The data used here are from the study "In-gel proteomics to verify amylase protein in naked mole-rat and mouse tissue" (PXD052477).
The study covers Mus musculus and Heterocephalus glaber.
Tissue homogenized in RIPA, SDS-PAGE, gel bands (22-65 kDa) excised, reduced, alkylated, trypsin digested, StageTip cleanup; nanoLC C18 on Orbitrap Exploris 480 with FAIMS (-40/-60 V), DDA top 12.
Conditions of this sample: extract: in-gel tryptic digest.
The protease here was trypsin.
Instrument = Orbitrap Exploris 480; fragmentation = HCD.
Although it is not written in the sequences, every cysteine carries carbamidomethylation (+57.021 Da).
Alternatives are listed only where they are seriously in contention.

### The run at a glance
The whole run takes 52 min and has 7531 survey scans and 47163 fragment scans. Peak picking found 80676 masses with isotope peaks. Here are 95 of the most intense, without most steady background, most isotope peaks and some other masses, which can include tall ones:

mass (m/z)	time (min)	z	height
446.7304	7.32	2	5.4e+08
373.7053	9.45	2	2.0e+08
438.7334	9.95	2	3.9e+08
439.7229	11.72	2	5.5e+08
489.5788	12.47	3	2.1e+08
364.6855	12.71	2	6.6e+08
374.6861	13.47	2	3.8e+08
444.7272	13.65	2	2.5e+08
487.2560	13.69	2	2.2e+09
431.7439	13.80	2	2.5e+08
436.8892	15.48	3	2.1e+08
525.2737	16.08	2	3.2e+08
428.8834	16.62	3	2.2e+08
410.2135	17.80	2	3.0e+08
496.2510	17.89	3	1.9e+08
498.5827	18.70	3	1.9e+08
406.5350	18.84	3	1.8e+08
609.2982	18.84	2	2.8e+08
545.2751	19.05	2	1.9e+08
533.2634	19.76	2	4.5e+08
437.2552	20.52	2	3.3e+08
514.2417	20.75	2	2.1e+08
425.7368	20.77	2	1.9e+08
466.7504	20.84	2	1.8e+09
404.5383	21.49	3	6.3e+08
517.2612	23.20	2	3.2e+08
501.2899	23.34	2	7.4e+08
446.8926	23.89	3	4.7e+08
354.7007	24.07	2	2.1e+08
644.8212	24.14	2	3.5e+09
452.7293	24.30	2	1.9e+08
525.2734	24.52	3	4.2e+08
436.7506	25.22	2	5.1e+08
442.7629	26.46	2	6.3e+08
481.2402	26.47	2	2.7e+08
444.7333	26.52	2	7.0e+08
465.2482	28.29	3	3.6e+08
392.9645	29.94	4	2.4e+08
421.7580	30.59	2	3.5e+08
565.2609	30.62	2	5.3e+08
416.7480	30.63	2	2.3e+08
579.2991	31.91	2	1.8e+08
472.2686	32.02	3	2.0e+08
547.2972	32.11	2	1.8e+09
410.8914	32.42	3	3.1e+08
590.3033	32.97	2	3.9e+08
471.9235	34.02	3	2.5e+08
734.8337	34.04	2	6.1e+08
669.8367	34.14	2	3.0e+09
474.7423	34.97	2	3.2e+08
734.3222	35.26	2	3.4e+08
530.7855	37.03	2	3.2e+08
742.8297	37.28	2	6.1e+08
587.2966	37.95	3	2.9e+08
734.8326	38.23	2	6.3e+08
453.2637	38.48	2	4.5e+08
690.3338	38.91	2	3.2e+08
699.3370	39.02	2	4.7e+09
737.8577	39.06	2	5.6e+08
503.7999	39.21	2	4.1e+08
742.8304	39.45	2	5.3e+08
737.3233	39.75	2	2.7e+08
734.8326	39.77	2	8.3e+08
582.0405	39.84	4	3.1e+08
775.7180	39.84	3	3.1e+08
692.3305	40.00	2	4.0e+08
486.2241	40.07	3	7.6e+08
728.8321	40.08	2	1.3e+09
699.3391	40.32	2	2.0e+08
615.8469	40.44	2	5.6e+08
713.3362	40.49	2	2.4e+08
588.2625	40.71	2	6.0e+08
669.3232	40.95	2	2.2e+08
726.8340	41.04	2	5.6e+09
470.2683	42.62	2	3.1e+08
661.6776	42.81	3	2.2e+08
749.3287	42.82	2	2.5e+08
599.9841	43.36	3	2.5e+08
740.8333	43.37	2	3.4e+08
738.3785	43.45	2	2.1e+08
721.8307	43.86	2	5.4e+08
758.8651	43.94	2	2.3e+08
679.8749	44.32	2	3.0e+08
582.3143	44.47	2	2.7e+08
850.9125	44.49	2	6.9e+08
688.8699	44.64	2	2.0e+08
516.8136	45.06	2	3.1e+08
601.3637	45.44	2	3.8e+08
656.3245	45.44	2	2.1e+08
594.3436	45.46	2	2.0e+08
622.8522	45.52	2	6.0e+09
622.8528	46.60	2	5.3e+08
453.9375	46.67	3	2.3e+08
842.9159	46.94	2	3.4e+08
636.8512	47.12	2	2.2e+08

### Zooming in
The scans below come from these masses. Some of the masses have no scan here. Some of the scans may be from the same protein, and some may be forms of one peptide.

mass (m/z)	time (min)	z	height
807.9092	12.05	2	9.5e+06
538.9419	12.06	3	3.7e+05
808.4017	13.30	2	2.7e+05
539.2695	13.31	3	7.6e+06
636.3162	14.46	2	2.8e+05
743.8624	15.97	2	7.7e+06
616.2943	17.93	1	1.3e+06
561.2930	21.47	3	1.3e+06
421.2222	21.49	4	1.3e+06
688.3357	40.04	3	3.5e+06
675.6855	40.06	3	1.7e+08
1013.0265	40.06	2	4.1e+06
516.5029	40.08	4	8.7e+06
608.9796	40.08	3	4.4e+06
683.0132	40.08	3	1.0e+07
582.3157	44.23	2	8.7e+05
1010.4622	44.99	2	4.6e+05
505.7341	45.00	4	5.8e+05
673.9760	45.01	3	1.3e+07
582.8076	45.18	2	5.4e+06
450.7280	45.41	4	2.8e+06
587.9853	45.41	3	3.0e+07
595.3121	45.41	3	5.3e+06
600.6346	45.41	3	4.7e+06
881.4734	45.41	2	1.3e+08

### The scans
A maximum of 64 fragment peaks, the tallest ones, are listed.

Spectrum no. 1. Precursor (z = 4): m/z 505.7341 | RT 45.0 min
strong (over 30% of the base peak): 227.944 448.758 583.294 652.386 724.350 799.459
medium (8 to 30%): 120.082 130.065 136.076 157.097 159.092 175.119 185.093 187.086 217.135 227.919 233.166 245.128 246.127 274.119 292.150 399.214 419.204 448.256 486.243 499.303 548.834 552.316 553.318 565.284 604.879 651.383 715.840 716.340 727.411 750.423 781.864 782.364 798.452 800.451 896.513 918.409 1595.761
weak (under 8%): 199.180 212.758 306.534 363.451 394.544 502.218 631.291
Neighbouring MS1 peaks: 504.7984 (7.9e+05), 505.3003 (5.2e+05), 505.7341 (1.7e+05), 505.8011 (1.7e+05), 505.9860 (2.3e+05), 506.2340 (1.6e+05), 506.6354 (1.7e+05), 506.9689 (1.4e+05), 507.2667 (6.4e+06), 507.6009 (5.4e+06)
Fragment ions: y1 +R (175.12), y3 +HS (399.21), y4 +S (486.24), y5 +P (583.29), y5^2+ (292.15), y11^2+ (724.35), y12^2+ +D (781.86), y14^2+ +SW (918.41), b2 +SP (185.09), y2-NH3 (245.13), y5-H2O (565.28), y11-NH3^2+ (715.84), a2 (157.10), internal FRD (419.20), F immonium (120.08), Y immonium (136.08), W immonium (159.09), y11-NH3^2+ isotope (716.34), y12^2+ isotope (782.36)
Interpretation: SPSWDPFRDWYPSHSR (confidence 90%)

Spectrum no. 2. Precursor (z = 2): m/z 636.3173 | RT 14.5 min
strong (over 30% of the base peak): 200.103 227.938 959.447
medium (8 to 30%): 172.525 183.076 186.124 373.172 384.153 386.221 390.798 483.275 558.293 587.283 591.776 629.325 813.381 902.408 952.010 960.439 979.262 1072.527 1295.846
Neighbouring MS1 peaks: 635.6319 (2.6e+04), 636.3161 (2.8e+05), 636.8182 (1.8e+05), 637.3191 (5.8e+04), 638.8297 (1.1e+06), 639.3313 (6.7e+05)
Fragment ions: y3 +PEQ (373.17), y5 +GK (558.29), y6 +A (629.33), y10 (959.45), y11 +I (1072.53), b2 +AQ (200.10), b2-NH3 (183.08), internal GK (186.12)
Interpretation: AQIGGSEAGKPEQ (confidence 99%)

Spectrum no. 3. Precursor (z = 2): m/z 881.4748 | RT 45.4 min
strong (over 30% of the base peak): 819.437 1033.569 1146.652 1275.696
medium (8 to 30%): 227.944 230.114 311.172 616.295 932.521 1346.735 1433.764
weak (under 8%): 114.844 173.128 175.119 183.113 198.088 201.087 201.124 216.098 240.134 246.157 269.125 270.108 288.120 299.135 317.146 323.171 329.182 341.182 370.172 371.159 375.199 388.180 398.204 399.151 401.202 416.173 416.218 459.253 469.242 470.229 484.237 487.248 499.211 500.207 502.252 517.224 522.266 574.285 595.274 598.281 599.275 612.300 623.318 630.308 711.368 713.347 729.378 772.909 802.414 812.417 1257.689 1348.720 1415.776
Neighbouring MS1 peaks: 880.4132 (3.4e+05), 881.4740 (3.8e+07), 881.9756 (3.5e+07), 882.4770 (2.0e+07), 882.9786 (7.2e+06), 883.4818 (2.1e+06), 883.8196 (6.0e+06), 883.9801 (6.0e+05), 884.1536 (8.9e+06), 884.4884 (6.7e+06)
Fragment ions: y1 +R (175.12), y2 +A (246.16), y3 +E (375.20), y4 +F (522.27), y5 +T (623.32), y7 +PV (819.44), y8 +I (932.52), y9 +T (1033.57), y10 +I (1146.65), y11 +E (1275.70), y12 +A (1346.74), y13 +S (1433.76), b2 +VT (201.12), b3 +Q (329.18), b4 +S (416.22), b5 +A (487.25), b6 +E (616.30), b7 +I (729.38), y7-NH3 (802.41), y11-H2O (1257.69), y14-NH3^2+ (772.91), b2-H2O (183.11), b3-H2O (311.17), b4-H2O (398.20), b5-H2O (469.24), b5-NH3 (470.23), b6-H2O (598.28), b7-H2O (711.37), b8-H2O (812.42), a2 (173.13), a5 (459.25), internal QS-H2O (198.09), internal AE (201.09), internal QS (216.10), internal TQ (230.11), internal SAE-H2O (270.11), internal SAE (288.12), internal TQS-H2O (299.14), internal TQS (317.15), internal SAEI (401.20), internal PVTFE (574.29)
Interpretation: VTQSAEITIPVTFEAR (confidence 99%)

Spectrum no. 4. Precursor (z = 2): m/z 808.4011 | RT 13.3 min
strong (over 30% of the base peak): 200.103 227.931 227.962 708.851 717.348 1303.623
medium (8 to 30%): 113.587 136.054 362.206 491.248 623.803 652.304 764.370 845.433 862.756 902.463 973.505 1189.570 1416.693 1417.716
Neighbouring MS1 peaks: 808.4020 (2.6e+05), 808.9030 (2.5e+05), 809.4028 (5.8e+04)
Against scan 2, the neutral mass is about 344.17 Da heavier. Shared peaks include scan 2's b2. Moved by the same mass: scan 2's y3 to 717.35 (y7 here), y5 to 902.46 (y9 here), y6 to 973.51 (y10 here), y10 to 1303.62 (y14 here), y11 to 1416.69 (y15 here).
Fragment ions: y4 (362.21), y5 +Q(deam) (491.25), y7 +PE (717.35), y8 +K (845.43), y9 +G (902.46), y10 +A (973.51), y12 +SE (1189.57), y13^2+ +G (623.80), y14 +G (1303.62), y14^2+ (652.30), y15 +I (1416.69), y15^2+ (708.85), b2 +AQ (200.10), y16-NH3^2+ (764.37)
Interpretation: AQIGGSEAGKPEQ(deam)SGAK (confidence 98%)

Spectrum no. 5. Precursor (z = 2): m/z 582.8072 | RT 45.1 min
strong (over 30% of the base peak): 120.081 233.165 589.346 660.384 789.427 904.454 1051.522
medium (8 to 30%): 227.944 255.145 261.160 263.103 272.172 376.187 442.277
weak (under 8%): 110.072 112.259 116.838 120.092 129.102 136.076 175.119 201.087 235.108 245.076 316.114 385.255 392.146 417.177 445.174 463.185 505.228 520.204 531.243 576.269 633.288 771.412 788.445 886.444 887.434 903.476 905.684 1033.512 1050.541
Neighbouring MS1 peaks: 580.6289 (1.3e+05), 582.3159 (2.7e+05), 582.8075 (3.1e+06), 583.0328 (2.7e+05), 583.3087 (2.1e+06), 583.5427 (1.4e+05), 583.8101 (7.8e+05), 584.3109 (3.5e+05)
Fragment ions: y1 +R (175.12), y2 +P (272.17), y3 +L (385.26), y4 +G (442.28), y5 +F (589.35), y6 +A (660.38), y7 +Q(deam) (789.43), y8 +D (904.45), y9 +F (1051.52), b2 +IF (261.16), b3 +D (376.19), b4 +Q(deam) (505.23), b5 +A (576.27), y2-NH3 (255.15), y8-H2O (886.44), y8-NH3 (887.43), y9-H2O (1033.51), a2 (233.17), internal Q(deam)A (201.09), internal FD-CO (235.11), internal DQ(deam) (245.08), internal FD (263.10), internal DQ(deam)A (316.11), internal FDQ(deam) (392.15), internal FDQ(deam)A (463.19), F immonium (120.08)
Interpretation: IFDQ(deam)AFGLPR (confidence 99%)

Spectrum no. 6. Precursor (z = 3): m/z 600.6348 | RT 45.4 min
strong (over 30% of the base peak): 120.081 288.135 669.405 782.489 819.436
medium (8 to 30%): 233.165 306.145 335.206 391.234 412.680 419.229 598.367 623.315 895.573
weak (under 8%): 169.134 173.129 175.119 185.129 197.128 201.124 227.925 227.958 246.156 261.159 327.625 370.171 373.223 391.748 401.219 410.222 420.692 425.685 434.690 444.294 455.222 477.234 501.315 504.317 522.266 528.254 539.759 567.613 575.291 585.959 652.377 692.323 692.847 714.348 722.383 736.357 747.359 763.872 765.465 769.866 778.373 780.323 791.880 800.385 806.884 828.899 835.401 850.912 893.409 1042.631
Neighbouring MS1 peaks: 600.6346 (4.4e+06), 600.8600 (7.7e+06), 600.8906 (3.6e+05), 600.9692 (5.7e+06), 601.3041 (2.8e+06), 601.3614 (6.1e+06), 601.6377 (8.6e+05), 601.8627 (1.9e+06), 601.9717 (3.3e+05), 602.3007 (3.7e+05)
Relative to scan 3, the neutral mass is about 37.95 Da heavier. The peaks in common include that scan's b2, y1, y2, y4, y5 and y7.
Fragment ions: y1 +R (175.12), y2 +A (246.16), y4 +FE (522.27), y5 +T (623.32), y6 +V (722.38), y7 +P (819.44), y7^2+ (410.22), y12^2+ (692.85), y13^2+ +S (736.36), y14^2+ +Q (800.39), y15^2+ +T (850.91), y15^3+ (567.61), b2 +VT (201.12), y7-H2O^2+ (401.22), y14-NH3^2+ (791.88), a2 (173.13), internal VTFE (477.23), F immonium (120.08)
Interpretation: VTQSAEITIPVTFEAR, carrying a calcium ion in place of two protons (+37.947 Da) at an undetermined site (confidence 90%)

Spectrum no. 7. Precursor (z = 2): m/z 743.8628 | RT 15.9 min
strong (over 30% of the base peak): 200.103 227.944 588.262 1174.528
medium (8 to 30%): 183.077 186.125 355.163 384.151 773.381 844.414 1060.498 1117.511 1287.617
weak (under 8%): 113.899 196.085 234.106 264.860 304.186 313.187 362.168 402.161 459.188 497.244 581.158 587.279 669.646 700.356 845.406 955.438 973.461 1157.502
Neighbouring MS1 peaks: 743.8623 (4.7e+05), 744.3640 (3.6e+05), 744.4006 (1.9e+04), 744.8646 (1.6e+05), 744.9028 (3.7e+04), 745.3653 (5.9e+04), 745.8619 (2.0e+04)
Compared with scan 2, this peptide measures about 215.09 Da heavier. Recurring here: scan 2's b2. Shifted by that mass: that scan's y3 to 588.26 (y6 here), y5 to 773.38 (y8 here), y6 to 844.41 (y9 here), y10 to 1174.53 (y13 here), y11 to 1287.62 (y14 here).
Fragment ions: y3 +SGA (234.11), y4 +Q (362.17), y6 +PE (588.26), y8 +GK (773.38), y9 +A (844.41), y10 +E (973.46), y11 +S (1060.50), y12 +G (1117.51), y13 +G (1174.53), y14 +I (1287.62), b2 +AQ (200.10), b3 +I (313.19), y10-H2O (955.44), y13-NH3 (1157.50), b2-NH3 (183.08), internal GK (186.13), internal PEQ (355.16), internal EQSG (402.16)
Interpretation: AQIGGSEAGKPEQSGA (confidence 99%)

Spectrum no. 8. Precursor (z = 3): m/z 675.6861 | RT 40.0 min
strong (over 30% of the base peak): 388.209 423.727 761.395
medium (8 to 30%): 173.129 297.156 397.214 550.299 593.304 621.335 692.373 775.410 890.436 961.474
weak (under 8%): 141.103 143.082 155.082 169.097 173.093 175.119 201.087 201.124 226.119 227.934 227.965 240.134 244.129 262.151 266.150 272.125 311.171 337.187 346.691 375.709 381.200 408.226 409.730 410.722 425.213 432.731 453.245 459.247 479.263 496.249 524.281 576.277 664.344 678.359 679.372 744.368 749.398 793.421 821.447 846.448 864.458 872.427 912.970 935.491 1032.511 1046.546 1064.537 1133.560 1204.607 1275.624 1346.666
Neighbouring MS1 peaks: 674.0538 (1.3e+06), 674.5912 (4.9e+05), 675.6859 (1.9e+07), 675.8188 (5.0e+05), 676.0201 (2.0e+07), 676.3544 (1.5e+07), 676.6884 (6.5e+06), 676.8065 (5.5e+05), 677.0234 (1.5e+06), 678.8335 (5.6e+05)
Fragment ions: y1 +R (175.12), y2 +S (262.15), y3 +Y (425.21), y4 +A (496.25), y5 +P (593.30), y5^2+ (297.16), y6 +A (664.34), y7 +P (761.40), y7^2+ (381.20), y8 +E (890.44), y9 +A (961.47), y10 +A (1032.51), y11 +T (1133.56), y13 +AA (1275.62), y14 +A (1346.67), y20^2+ (912.97), b2 +SL (201.12), b8 (679.37), b10 +AA (821.45), y5-NH3 (576.28), y7-NH3 (744.37), y8-H2O (872.43), a2 (173.13), internal PA-CO (141.10), internal AA (143.08), internal AT-H2O (155.08), internal PA (169.10), internal AT (173.09), internal AE (201.09), internal AAT-H2O (226.12), internal PAA (240.13), internal AAT (244.13), internal PPA (266.15), internal AAE (272.13), internal PAAA (311.17), internal PPAA (337.19), internal PPAAA (408.23), internal PAAAAA (453.25), internal PPAAAA (479.26)
Interpretation: SLPPAAAAAAATAAEPAPAYSR (confidence 99%)

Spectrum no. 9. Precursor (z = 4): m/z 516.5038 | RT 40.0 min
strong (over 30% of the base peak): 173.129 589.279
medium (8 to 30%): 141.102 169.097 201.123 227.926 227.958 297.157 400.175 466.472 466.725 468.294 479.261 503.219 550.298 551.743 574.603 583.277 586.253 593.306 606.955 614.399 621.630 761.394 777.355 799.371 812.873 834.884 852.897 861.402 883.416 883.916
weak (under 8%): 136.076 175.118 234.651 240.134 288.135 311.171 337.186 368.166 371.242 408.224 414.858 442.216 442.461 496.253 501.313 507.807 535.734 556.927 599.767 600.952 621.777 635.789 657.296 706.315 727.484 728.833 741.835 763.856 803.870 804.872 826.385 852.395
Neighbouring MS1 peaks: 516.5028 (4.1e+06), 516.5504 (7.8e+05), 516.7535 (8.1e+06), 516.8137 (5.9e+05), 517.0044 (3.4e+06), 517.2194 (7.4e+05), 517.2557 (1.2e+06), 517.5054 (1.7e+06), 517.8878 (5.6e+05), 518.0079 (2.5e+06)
Against scan 8, this peptide measures about 37.95 Da heavier. Shared peaks include scan 8's b2, y1, y4, y5, y5^2+ and y7.
Fragment ions: y1 +R (175.12), y4 +AYS (496.25), y5 +P (593.31), y5^2+ (297.16), y7 +PA (761.39), y10^2+ +AAE(ca) (535.73), y11^2+ +T (586.25), y12^2+ +A (621.78), y13^2+ +A (657.30), y16^2+ +AAA (763.86), y17^2+ +A (799.37), y18^2+ +A (834.88), y19^2+ +P (883.42), y20^4+ +P (466.47), b2 +SL (201.12), y18-NH3^2+ (826.39), a2 (173.13), internal PAA (240.13), internal PAAA (311.17), internal PPAA (337.19), internal PPAAA (408.22), internal PPAAAA (479.26), Y immonium (136.08), y20^4+ isotope (466.73), y19^2+ isotope (883.92)
Interpretation: SLPPAAAAAAATAAEPAPAYSR with a calcium ion in place of two protons (+37.947 Da); the site is not settled (confidence 90%)

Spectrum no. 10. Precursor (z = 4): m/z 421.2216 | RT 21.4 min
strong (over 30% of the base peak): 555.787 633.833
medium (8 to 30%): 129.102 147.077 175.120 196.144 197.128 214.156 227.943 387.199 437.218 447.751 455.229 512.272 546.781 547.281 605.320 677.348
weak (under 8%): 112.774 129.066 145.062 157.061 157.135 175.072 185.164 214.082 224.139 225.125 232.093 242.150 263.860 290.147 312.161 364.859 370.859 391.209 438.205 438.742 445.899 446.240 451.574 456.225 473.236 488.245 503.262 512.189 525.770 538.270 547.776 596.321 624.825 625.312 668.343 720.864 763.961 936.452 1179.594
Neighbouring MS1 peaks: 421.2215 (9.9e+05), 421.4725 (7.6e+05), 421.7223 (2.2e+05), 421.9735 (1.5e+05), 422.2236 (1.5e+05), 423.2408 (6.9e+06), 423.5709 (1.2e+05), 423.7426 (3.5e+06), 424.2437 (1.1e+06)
Fragment ions: y1 +R (175.12), y2 +D (290.15), y3 +P (387.20), y4 +T (488.25), y5 +H (625.31), y6^2+ +R (391.21), y7^2+ +I (447.75), y8^2+ +E (512.27), y9^2+ +S (555.79), y9^3+ (370.86), y10^2+ +V (605.32), y11^2+ +G (633.83), y12^2+ +S (677.35), y13^2+ +S (720.86), b2 +QL (242.15), b5 +SSG (473.24), b14^3+ (503.26), y7-H2O^2+ (438.74), y9-H2O^2+ (546.78), y9-NH3^2+ (547.28), y10-H2O^2+ (596.32), y11-H2O^2+ (624.83), y12-H2O^2+ (668.34), b2-H2O (224.14), b2-NH3 (225.13), b3-NH3 (312.16), b5-H2O (455.23), a2 (214.16), internal SG (145.06), internal SS-CO (147.08), internal SS-H2O (157.06), internal SS (175.07), internal SSG-H2O (214.08), internal SSG (232.09)
Interpretation: QLSSGVSEIRHTPDR (confidence 99%)

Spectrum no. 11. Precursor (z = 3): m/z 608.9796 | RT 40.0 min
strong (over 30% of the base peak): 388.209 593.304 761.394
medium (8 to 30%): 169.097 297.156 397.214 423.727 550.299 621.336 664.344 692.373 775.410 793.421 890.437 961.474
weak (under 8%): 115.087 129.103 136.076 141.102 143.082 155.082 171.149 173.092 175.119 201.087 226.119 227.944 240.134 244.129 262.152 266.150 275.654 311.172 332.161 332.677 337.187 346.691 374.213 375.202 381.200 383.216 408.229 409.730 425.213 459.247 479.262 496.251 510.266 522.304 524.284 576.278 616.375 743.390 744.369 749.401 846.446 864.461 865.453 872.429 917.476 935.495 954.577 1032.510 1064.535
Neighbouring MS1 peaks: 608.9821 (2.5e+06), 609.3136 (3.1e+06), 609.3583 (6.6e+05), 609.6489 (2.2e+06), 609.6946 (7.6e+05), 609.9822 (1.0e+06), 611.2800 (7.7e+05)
Compared with scan 8, the neutral mass is about 200.12 Da lighter. The two peak together, so the shorter may have broken off the longer in the ion source. Shared peaks include scan 8's y5, y5^2+, y6, y7, y7^2+, y8, y9 and y10. Moved by the same mass: scan 8's b8 to 479.26 (b6 here), b10 to 621.34 (b8 here).
Fragment ions: y1 +R (175.12), y2 +S (262.15), y3 +Y (425.21), y4 +A (496.25), y5 +P (593.30), y5^2+ (297.16), y6 +A (664.34), y6^2+ (332.68), y7 +P (761.39), y7^2+ (381.20), y8 +E (890.44), y9 +A (961.47), y10 +A (1032.51), b3 +PPA (266.15), b4 +A (337.19), b6 +AA (479.26), b7 +A (550.30), b8 +A (621.34), b9 +A (692.37), b10 +T (793.42), b11 +A (864.46), b12 +A (935.50), b13 +E (1064.54), y5-NH3 (576.28), y7-H2O (743.39), y7-NH3 (744.37), y8-H2O (872.43), b10-H2O (775.41), b11-H2O (846.45), a7 (522.30), internal AA-CO (115.09), internal PA-CO (141.10), internal AA (143.08), internal AT-H2O (155.08), internal PA (169.10), internal AT (173.09), internal AE (201.09), internal AAT-H2O (226.12), internal PAA (240.13), internal AAT (244.13), internal PAAA (311.17), internal PAY (332.16), Y immonium (136.08)
Interpretation: PPAAAAAAATAAEPAPAYSR (confidence 99%)

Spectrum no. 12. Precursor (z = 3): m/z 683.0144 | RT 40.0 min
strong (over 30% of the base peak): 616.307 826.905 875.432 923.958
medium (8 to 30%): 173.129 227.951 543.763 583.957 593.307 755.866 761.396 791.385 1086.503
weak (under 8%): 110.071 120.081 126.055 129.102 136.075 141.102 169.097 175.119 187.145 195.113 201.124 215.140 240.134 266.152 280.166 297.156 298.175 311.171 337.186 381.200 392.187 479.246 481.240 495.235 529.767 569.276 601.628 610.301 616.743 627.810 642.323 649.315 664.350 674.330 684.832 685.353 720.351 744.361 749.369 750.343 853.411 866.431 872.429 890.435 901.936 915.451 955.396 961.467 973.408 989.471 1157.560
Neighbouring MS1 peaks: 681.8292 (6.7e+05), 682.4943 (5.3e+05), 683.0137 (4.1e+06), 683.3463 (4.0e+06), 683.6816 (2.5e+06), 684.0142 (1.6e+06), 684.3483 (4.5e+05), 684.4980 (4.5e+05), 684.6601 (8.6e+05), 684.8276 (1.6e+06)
Fragment ions: nothing assigned
Interpretation: no peptide assigned

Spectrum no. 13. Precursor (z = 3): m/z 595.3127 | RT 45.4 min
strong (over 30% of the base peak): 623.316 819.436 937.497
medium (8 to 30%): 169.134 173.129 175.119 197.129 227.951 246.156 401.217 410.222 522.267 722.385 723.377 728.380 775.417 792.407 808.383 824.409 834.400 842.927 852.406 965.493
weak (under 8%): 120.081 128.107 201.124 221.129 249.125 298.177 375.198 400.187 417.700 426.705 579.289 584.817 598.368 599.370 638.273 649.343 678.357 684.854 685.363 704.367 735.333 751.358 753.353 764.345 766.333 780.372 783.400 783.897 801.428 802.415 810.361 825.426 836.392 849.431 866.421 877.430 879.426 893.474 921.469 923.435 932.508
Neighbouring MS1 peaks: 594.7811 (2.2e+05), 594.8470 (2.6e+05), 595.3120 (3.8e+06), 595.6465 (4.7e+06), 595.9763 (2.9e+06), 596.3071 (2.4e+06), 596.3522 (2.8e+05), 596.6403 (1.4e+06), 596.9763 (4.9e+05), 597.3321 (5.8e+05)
Against scan 3, this peptide measures about 21.98 Da heavier. Recurring here: scan 3's b2, y1, y2, y3, y4, y5 and y7. Moved by the same mass: scan 3's b6 to 638.27, b7 to 751.36.
Fragment ions: y1 +R (175.12), y2 +A (246.16), y3 +E (375.20), y4 +F (522.27), y5 +T (623.32), y6 +V (722.39), y7 +P (819.44), y7^2+ (410.22), y11^2+ (649.34), y12^2+ +A (684.85), y13^2+ +S (728.38), y14^2+ +Q (792.41), y15^2+ +T (842.93), b2 +VT (201.12), b6 (638.27), b7 +I (751.36), b8 +T (852.41), b9 +I (965.49), y6-H2O (704.37), y7-H2O (801.43), y7-NH3 (802.42), y7-H2O^2+ (401.22), y14-H2O^2+ (783.40), y14-NH3^2+ (783.90), b8-H2O (834.40), a2 (173.13), a8 (824.41), a9 (937.50), internal PV-CO (169.13), internal PV (197.13), internal TF-CO (221.13), internal TF (249.13), internal PVT (298.18), F immonium (120.08)
Interpretation: VTQSAEITIPVTFEAR with a sodium ion in place of a proton (+21.982 Da) (unlocalised) (confidence 90%)

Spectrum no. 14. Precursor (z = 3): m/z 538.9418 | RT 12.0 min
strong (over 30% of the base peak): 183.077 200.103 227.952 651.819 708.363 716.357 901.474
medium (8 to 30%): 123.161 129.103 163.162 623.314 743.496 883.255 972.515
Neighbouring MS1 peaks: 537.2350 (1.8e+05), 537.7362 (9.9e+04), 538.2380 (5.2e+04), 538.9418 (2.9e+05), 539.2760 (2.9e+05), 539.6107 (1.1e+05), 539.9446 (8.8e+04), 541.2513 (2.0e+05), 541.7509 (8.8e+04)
Compared with scan 4, the neutral mass is about 0.98 Da lighter. The peaks in common include scan 4's b2. Shifted by that mass, divided by the ion's charge: that scan's y7 to 716.36, y9 to 901.47, y10 to 972.52, y13^2+ to 623.31, y14^2+ to 651.82.
Fragment ions: y7 (716.36), y9 +GK (901.47), y10 +A (972.52), y13^2+ +GSE (623.31), y14^2+ +G (651.82), y15^2+ +I (708.36), b2 +AQ (200.10), y1-H2O (129.10), b2-NH3 (183.08)
Interpretation: AQIGGSEAGKPEQSGAK (confidence 90%)

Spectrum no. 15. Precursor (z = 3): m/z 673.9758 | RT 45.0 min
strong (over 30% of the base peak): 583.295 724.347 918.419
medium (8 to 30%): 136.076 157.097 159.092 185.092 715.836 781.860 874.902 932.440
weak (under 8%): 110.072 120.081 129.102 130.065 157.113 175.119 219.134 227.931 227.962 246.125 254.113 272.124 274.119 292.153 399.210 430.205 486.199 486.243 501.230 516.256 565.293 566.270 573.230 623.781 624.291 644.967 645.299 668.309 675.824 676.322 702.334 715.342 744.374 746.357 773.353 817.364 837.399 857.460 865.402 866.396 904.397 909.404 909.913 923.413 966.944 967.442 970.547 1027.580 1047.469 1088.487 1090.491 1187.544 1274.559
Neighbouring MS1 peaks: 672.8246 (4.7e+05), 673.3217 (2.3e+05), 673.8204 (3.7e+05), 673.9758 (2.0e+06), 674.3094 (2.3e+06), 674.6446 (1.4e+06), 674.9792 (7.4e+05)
Same neutral mass as scan 1, in a different charge state and at about the same time. Shared peaks include scan 1's y1, y3, y4, y5, y5^2+, y11^2+, y12^2+ and y14^2+.
Fragment ions: y1 +R (175.12), y3 +HS (399.21), y4 +S (486.24), y5 +P (583.30), y5^2+ (292.15), y6 +Y (746.36), y7 +W (932.44), y8 +D (1047.47), y10^2+ +FR (675.82), y11^2+ +P (724.35), y12^2+ +D (781.86), y13^2+ +W (874.90), y14^2+ +S (918.42), y15^2+ +P (966.94), y15^3+ (644.97), b2 +SP (185.09), b3 +S (272.12), b5 +WD (573.23), b7 +PF (817.36), b9 +RD (1088.49), b10 +W (1274.56), b15^2+ (923.41), y5-H2O (565.29), y5-NH3 (566.27), y11-H2O^2+ (715.34), y11-NH3^2+ (715.84), y12-NH3^2+ (773.35), y13-NH3^2+ (866.40), y14-H2O^2+ (909.40), y14-NH3^2+ (909.91), b3-H2O (254.11), a2 (157.10), prec-NH3^3+ (668.31), internal SW-CO (246.13), internal SW (274.12), internal PSWD (486.20), internal DPFR (516.26), internal PFRDW (702.33), internal PFRDWY (865.40), H immonium (110.07), F immonium (120.08), Y immonium (136.08), W immonium (159.09), y15^3+ isotope (645.30), y10^2+ isotope (676.32), y15^2+ isotope (967.44)
Interpretation: SPSWDPFRDWYPSHSR (confidence 99%)

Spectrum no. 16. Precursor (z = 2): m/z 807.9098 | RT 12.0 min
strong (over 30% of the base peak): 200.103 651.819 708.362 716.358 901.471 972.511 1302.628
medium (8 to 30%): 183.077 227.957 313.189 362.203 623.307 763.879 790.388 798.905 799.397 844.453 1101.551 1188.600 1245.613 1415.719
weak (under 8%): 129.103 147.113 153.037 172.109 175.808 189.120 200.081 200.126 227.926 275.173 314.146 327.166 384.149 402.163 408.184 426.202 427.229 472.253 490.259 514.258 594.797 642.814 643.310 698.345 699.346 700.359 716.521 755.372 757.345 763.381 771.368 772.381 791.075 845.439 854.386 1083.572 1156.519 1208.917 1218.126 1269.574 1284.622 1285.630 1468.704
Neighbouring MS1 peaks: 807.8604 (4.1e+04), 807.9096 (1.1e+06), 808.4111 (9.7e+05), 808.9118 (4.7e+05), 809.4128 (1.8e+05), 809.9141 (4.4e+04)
The same neutral mass as scan 14, in a different charge state and at about the same time. Recurring here: scan 14's b2, y7, y9, y10, y13^2+, y14^2+ and y15^2+.
Fragment ions: y1 +K (147.11), y3 +GA (275.17), y4 +S (362.20), y5 +Q (490.26), y7 +PE (716.36), y8 +K (844.45), y9 +G (901.47), y10 +A (972.51), y11 +E (1101.55), y12 +S (1188.60), y12^2+ (594.80), y13 +G (1245.61), y13^2+ (623.31), y14 +G (1302.63), y14^2+ (651.82), y15 +I (1415.72), y15^2+ (708.36), y16^2+ +Q (772.38), b2 +AQ (200.10), b3 +I (313.19), b5 +GG (427.23), b6 +S (514.26), b7 +E (643.31), b9 +AG (771.37), b15^2+ (699.35), b16 +A (1468.70), y1-H2O (129.10), y5-H2O (472.25), y7-H2O (698.35), y14-H2O (1284.62), y14-H2O^2+ (642.81), y16-H2O^2+ (763.38), y16-NH3^2+ (763.88), b2-NH3 (183.08), a2 (172.11), prec-H2O^2+ (798.91), prec-NH3^2+ (799.40), internal EQSG (402.16), y14-H2O isotope (1285.63)
Interpretation: AQIGGSEAGKPEQSGAK (confidence 99%)

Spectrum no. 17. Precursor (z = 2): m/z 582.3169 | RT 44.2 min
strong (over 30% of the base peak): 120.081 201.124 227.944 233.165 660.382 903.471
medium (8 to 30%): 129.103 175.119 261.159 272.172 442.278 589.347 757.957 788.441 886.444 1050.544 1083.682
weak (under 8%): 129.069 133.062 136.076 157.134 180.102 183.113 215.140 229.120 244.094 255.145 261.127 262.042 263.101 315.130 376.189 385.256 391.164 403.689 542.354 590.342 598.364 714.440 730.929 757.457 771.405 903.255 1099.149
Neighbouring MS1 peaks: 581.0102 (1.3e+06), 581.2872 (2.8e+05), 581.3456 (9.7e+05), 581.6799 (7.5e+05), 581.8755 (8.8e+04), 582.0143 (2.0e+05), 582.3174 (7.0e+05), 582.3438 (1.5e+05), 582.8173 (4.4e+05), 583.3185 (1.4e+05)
Relative to scan 5, the neutral mass is about 0.98 Da lighter. Shared peaks include scan 5's b2, b3, y1, y2, y3, y4, y5 and y6. Moved by the same mass: scan 5's y7 to 788.44, y8 to 903.47, y9 to 1050.54.
Fragment ions: y1 +R (175.12), y2 +P (272.17), y3 +L (385.26), y4 +G (442.28), y5 +F (589.35), y6 +A (660.38), y7 +Q (788.44), y8 +D (903.47), y9 +F (1050.54), b2 +IF (261.16), b3 +D (376.19), y2-NH3 (255.15), y8-NH3 (886.44), a2 (233.17), internal DQ (244.09), internal FD (263.10), internal DQA (315.13), internal FDQ (391.16), F immonium (120.08)
Interpretation: IFDQAFGLPR (confidence 99%)

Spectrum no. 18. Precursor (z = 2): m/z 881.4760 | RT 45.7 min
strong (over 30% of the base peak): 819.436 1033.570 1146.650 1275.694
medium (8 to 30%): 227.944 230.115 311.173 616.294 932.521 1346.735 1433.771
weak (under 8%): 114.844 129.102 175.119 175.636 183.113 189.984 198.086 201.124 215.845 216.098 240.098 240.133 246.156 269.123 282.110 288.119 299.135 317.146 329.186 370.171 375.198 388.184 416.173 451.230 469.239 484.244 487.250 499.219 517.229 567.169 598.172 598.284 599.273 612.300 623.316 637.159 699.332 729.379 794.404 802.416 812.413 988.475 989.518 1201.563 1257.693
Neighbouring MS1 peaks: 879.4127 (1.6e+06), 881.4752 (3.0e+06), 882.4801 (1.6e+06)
The same precursor as scan 3 and at about the same time. Recurring here: scan 3's y5, y7, y8, y9, y10, y11, y12 and y13.
Fragment ions: y1 +R (175.12), y2 +A (246.16), y3 +E (375.20), y5 +TF (623.32), y7 +PV (819.44), y8 +I (932.52), y9 +T (1033.57), y10 +I (1146.65), y11 +E (1275.69), y12 +A (1346.74), y13 +S (1433.77), b2 +VT (201.12), b3 +Q (329.19), b5 +SA (487.25), b6 +E (616.29), b7 +I (729.38), y7-NH3 (802.42), y11-H2O (1257.69), b2-H2O (183.11), b3-H2O (311.17), b5-H2O (469.24), b6-H2O (598.28), b6-NH3 (599.27), b8-H2O (812.41), internal QS-H2O (198.09), internal QS (216.10), internal TQ (230.12), internal SAE (288.12), internal TQS-H2O (299.14), internal TQS (317.15), internal TQSA (388.18)
Interpretation: VTQSAEITIPVTFEAR (confidence 99%)

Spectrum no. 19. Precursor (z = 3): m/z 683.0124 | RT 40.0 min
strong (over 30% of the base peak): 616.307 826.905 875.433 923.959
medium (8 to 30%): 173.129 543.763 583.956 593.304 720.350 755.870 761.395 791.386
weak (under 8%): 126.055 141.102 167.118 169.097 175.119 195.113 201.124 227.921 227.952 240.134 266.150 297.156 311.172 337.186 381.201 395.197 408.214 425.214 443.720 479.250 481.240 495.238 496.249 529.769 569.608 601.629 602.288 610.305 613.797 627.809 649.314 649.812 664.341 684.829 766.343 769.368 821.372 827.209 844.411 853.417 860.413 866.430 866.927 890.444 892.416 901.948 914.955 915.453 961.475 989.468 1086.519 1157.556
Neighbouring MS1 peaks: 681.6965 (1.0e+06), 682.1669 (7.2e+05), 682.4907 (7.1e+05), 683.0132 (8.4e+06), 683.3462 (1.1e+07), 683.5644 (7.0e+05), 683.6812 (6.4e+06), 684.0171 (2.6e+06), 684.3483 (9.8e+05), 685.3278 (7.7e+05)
Fragment ions: nothing assigned
Interpretation: unassigned

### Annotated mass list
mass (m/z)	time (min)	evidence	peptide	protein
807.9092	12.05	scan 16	AQIGGSEAGKPEQSGAK	HSPB1
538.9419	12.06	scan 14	AQIGGSEAGKPEQSGAK	HSPB1
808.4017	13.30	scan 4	AQIGGSEAGKPEQ(deam)SGAK	HSPB1
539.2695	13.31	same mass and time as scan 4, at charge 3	AQIGGSEAGKPEQ(deam)SGAK	HSPB1
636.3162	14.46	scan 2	AQIGGSEAGKPEQ	HSPB1
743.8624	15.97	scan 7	AQIGGSEAGKPEQSGA	HSPB1
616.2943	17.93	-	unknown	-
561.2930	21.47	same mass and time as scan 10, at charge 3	QLSSGVSEIRHTPDR	HSPB1
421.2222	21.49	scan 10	QLSSGVSEIRHTPDR	HSPB1
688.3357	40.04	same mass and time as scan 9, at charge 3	SLPPAAAAAAATAAEPAPAYSR with a calcium ion in place of two protons (+37.947 Da); the site is not settled	HSPB1
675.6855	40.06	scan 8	SLPPAAAAAAATAAEPAPAYSR	HSPB1
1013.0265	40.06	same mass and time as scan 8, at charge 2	SLPPAAAAAAATAAEPAPAYSR	HSPB1
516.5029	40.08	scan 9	SLPPAAAAAAATAAEPAPAYSR, carrying a calcium ion in place of two protons (+37.947 Da) at an undetermined site	HSPB1
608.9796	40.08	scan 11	PPAAAAAAATAAEPAPAYSR	HSPB1
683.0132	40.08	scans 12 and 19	unknown	-
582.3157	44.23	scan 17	IFDQAFGLPR	HSPB1
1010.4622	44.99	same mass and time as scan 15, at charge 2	SPSWDPFRDWYPSHSR	HSPB1
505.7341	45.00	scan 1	SPSWDPFRDWYPSHSR	HSPB1
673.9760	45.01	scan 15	SPSWDPFRDWYPSHSR	HSPB1
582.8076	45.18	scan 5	IFDQ(deam)AFGLPR	HSPB1
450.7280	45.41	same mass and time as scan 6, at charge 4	VTQSAEITIPVTFEAR and a calcium ion in place of two protons (+37.947 Da), position not fixed by the fragments	HSPB1
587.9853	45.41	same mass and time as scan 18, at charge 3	VTQSAEITIPVTFEAR	HSPB1
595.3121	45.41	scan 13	VTQSAEITIPVTFEAR, carrying a sodium ion in place of a proton (+21.982 Da) at an undetermined site	HSPB1
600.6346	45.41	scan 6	VTQSAEITIPVTFEAR, carrying a calcium ion in place of two protons (+37.947 Da) at an undetermined site	HSPB1
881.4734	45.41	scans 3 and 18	VTQSAEITIPVTFEAR	HSPB1

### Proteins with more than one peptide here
- Scans 1, 2, 3, 4, 5, 6, 7, 8, 9, 10, 11, 13, 14, 15, 16, 17 and 18: 9 peptides of Heat shock protein beta-1 (HSPB1, A0A0P6JHI7, Heterocephalus glaber). These scans cover residues 13-38, 56-77, 82-96 and 174-206 of its 206 residues.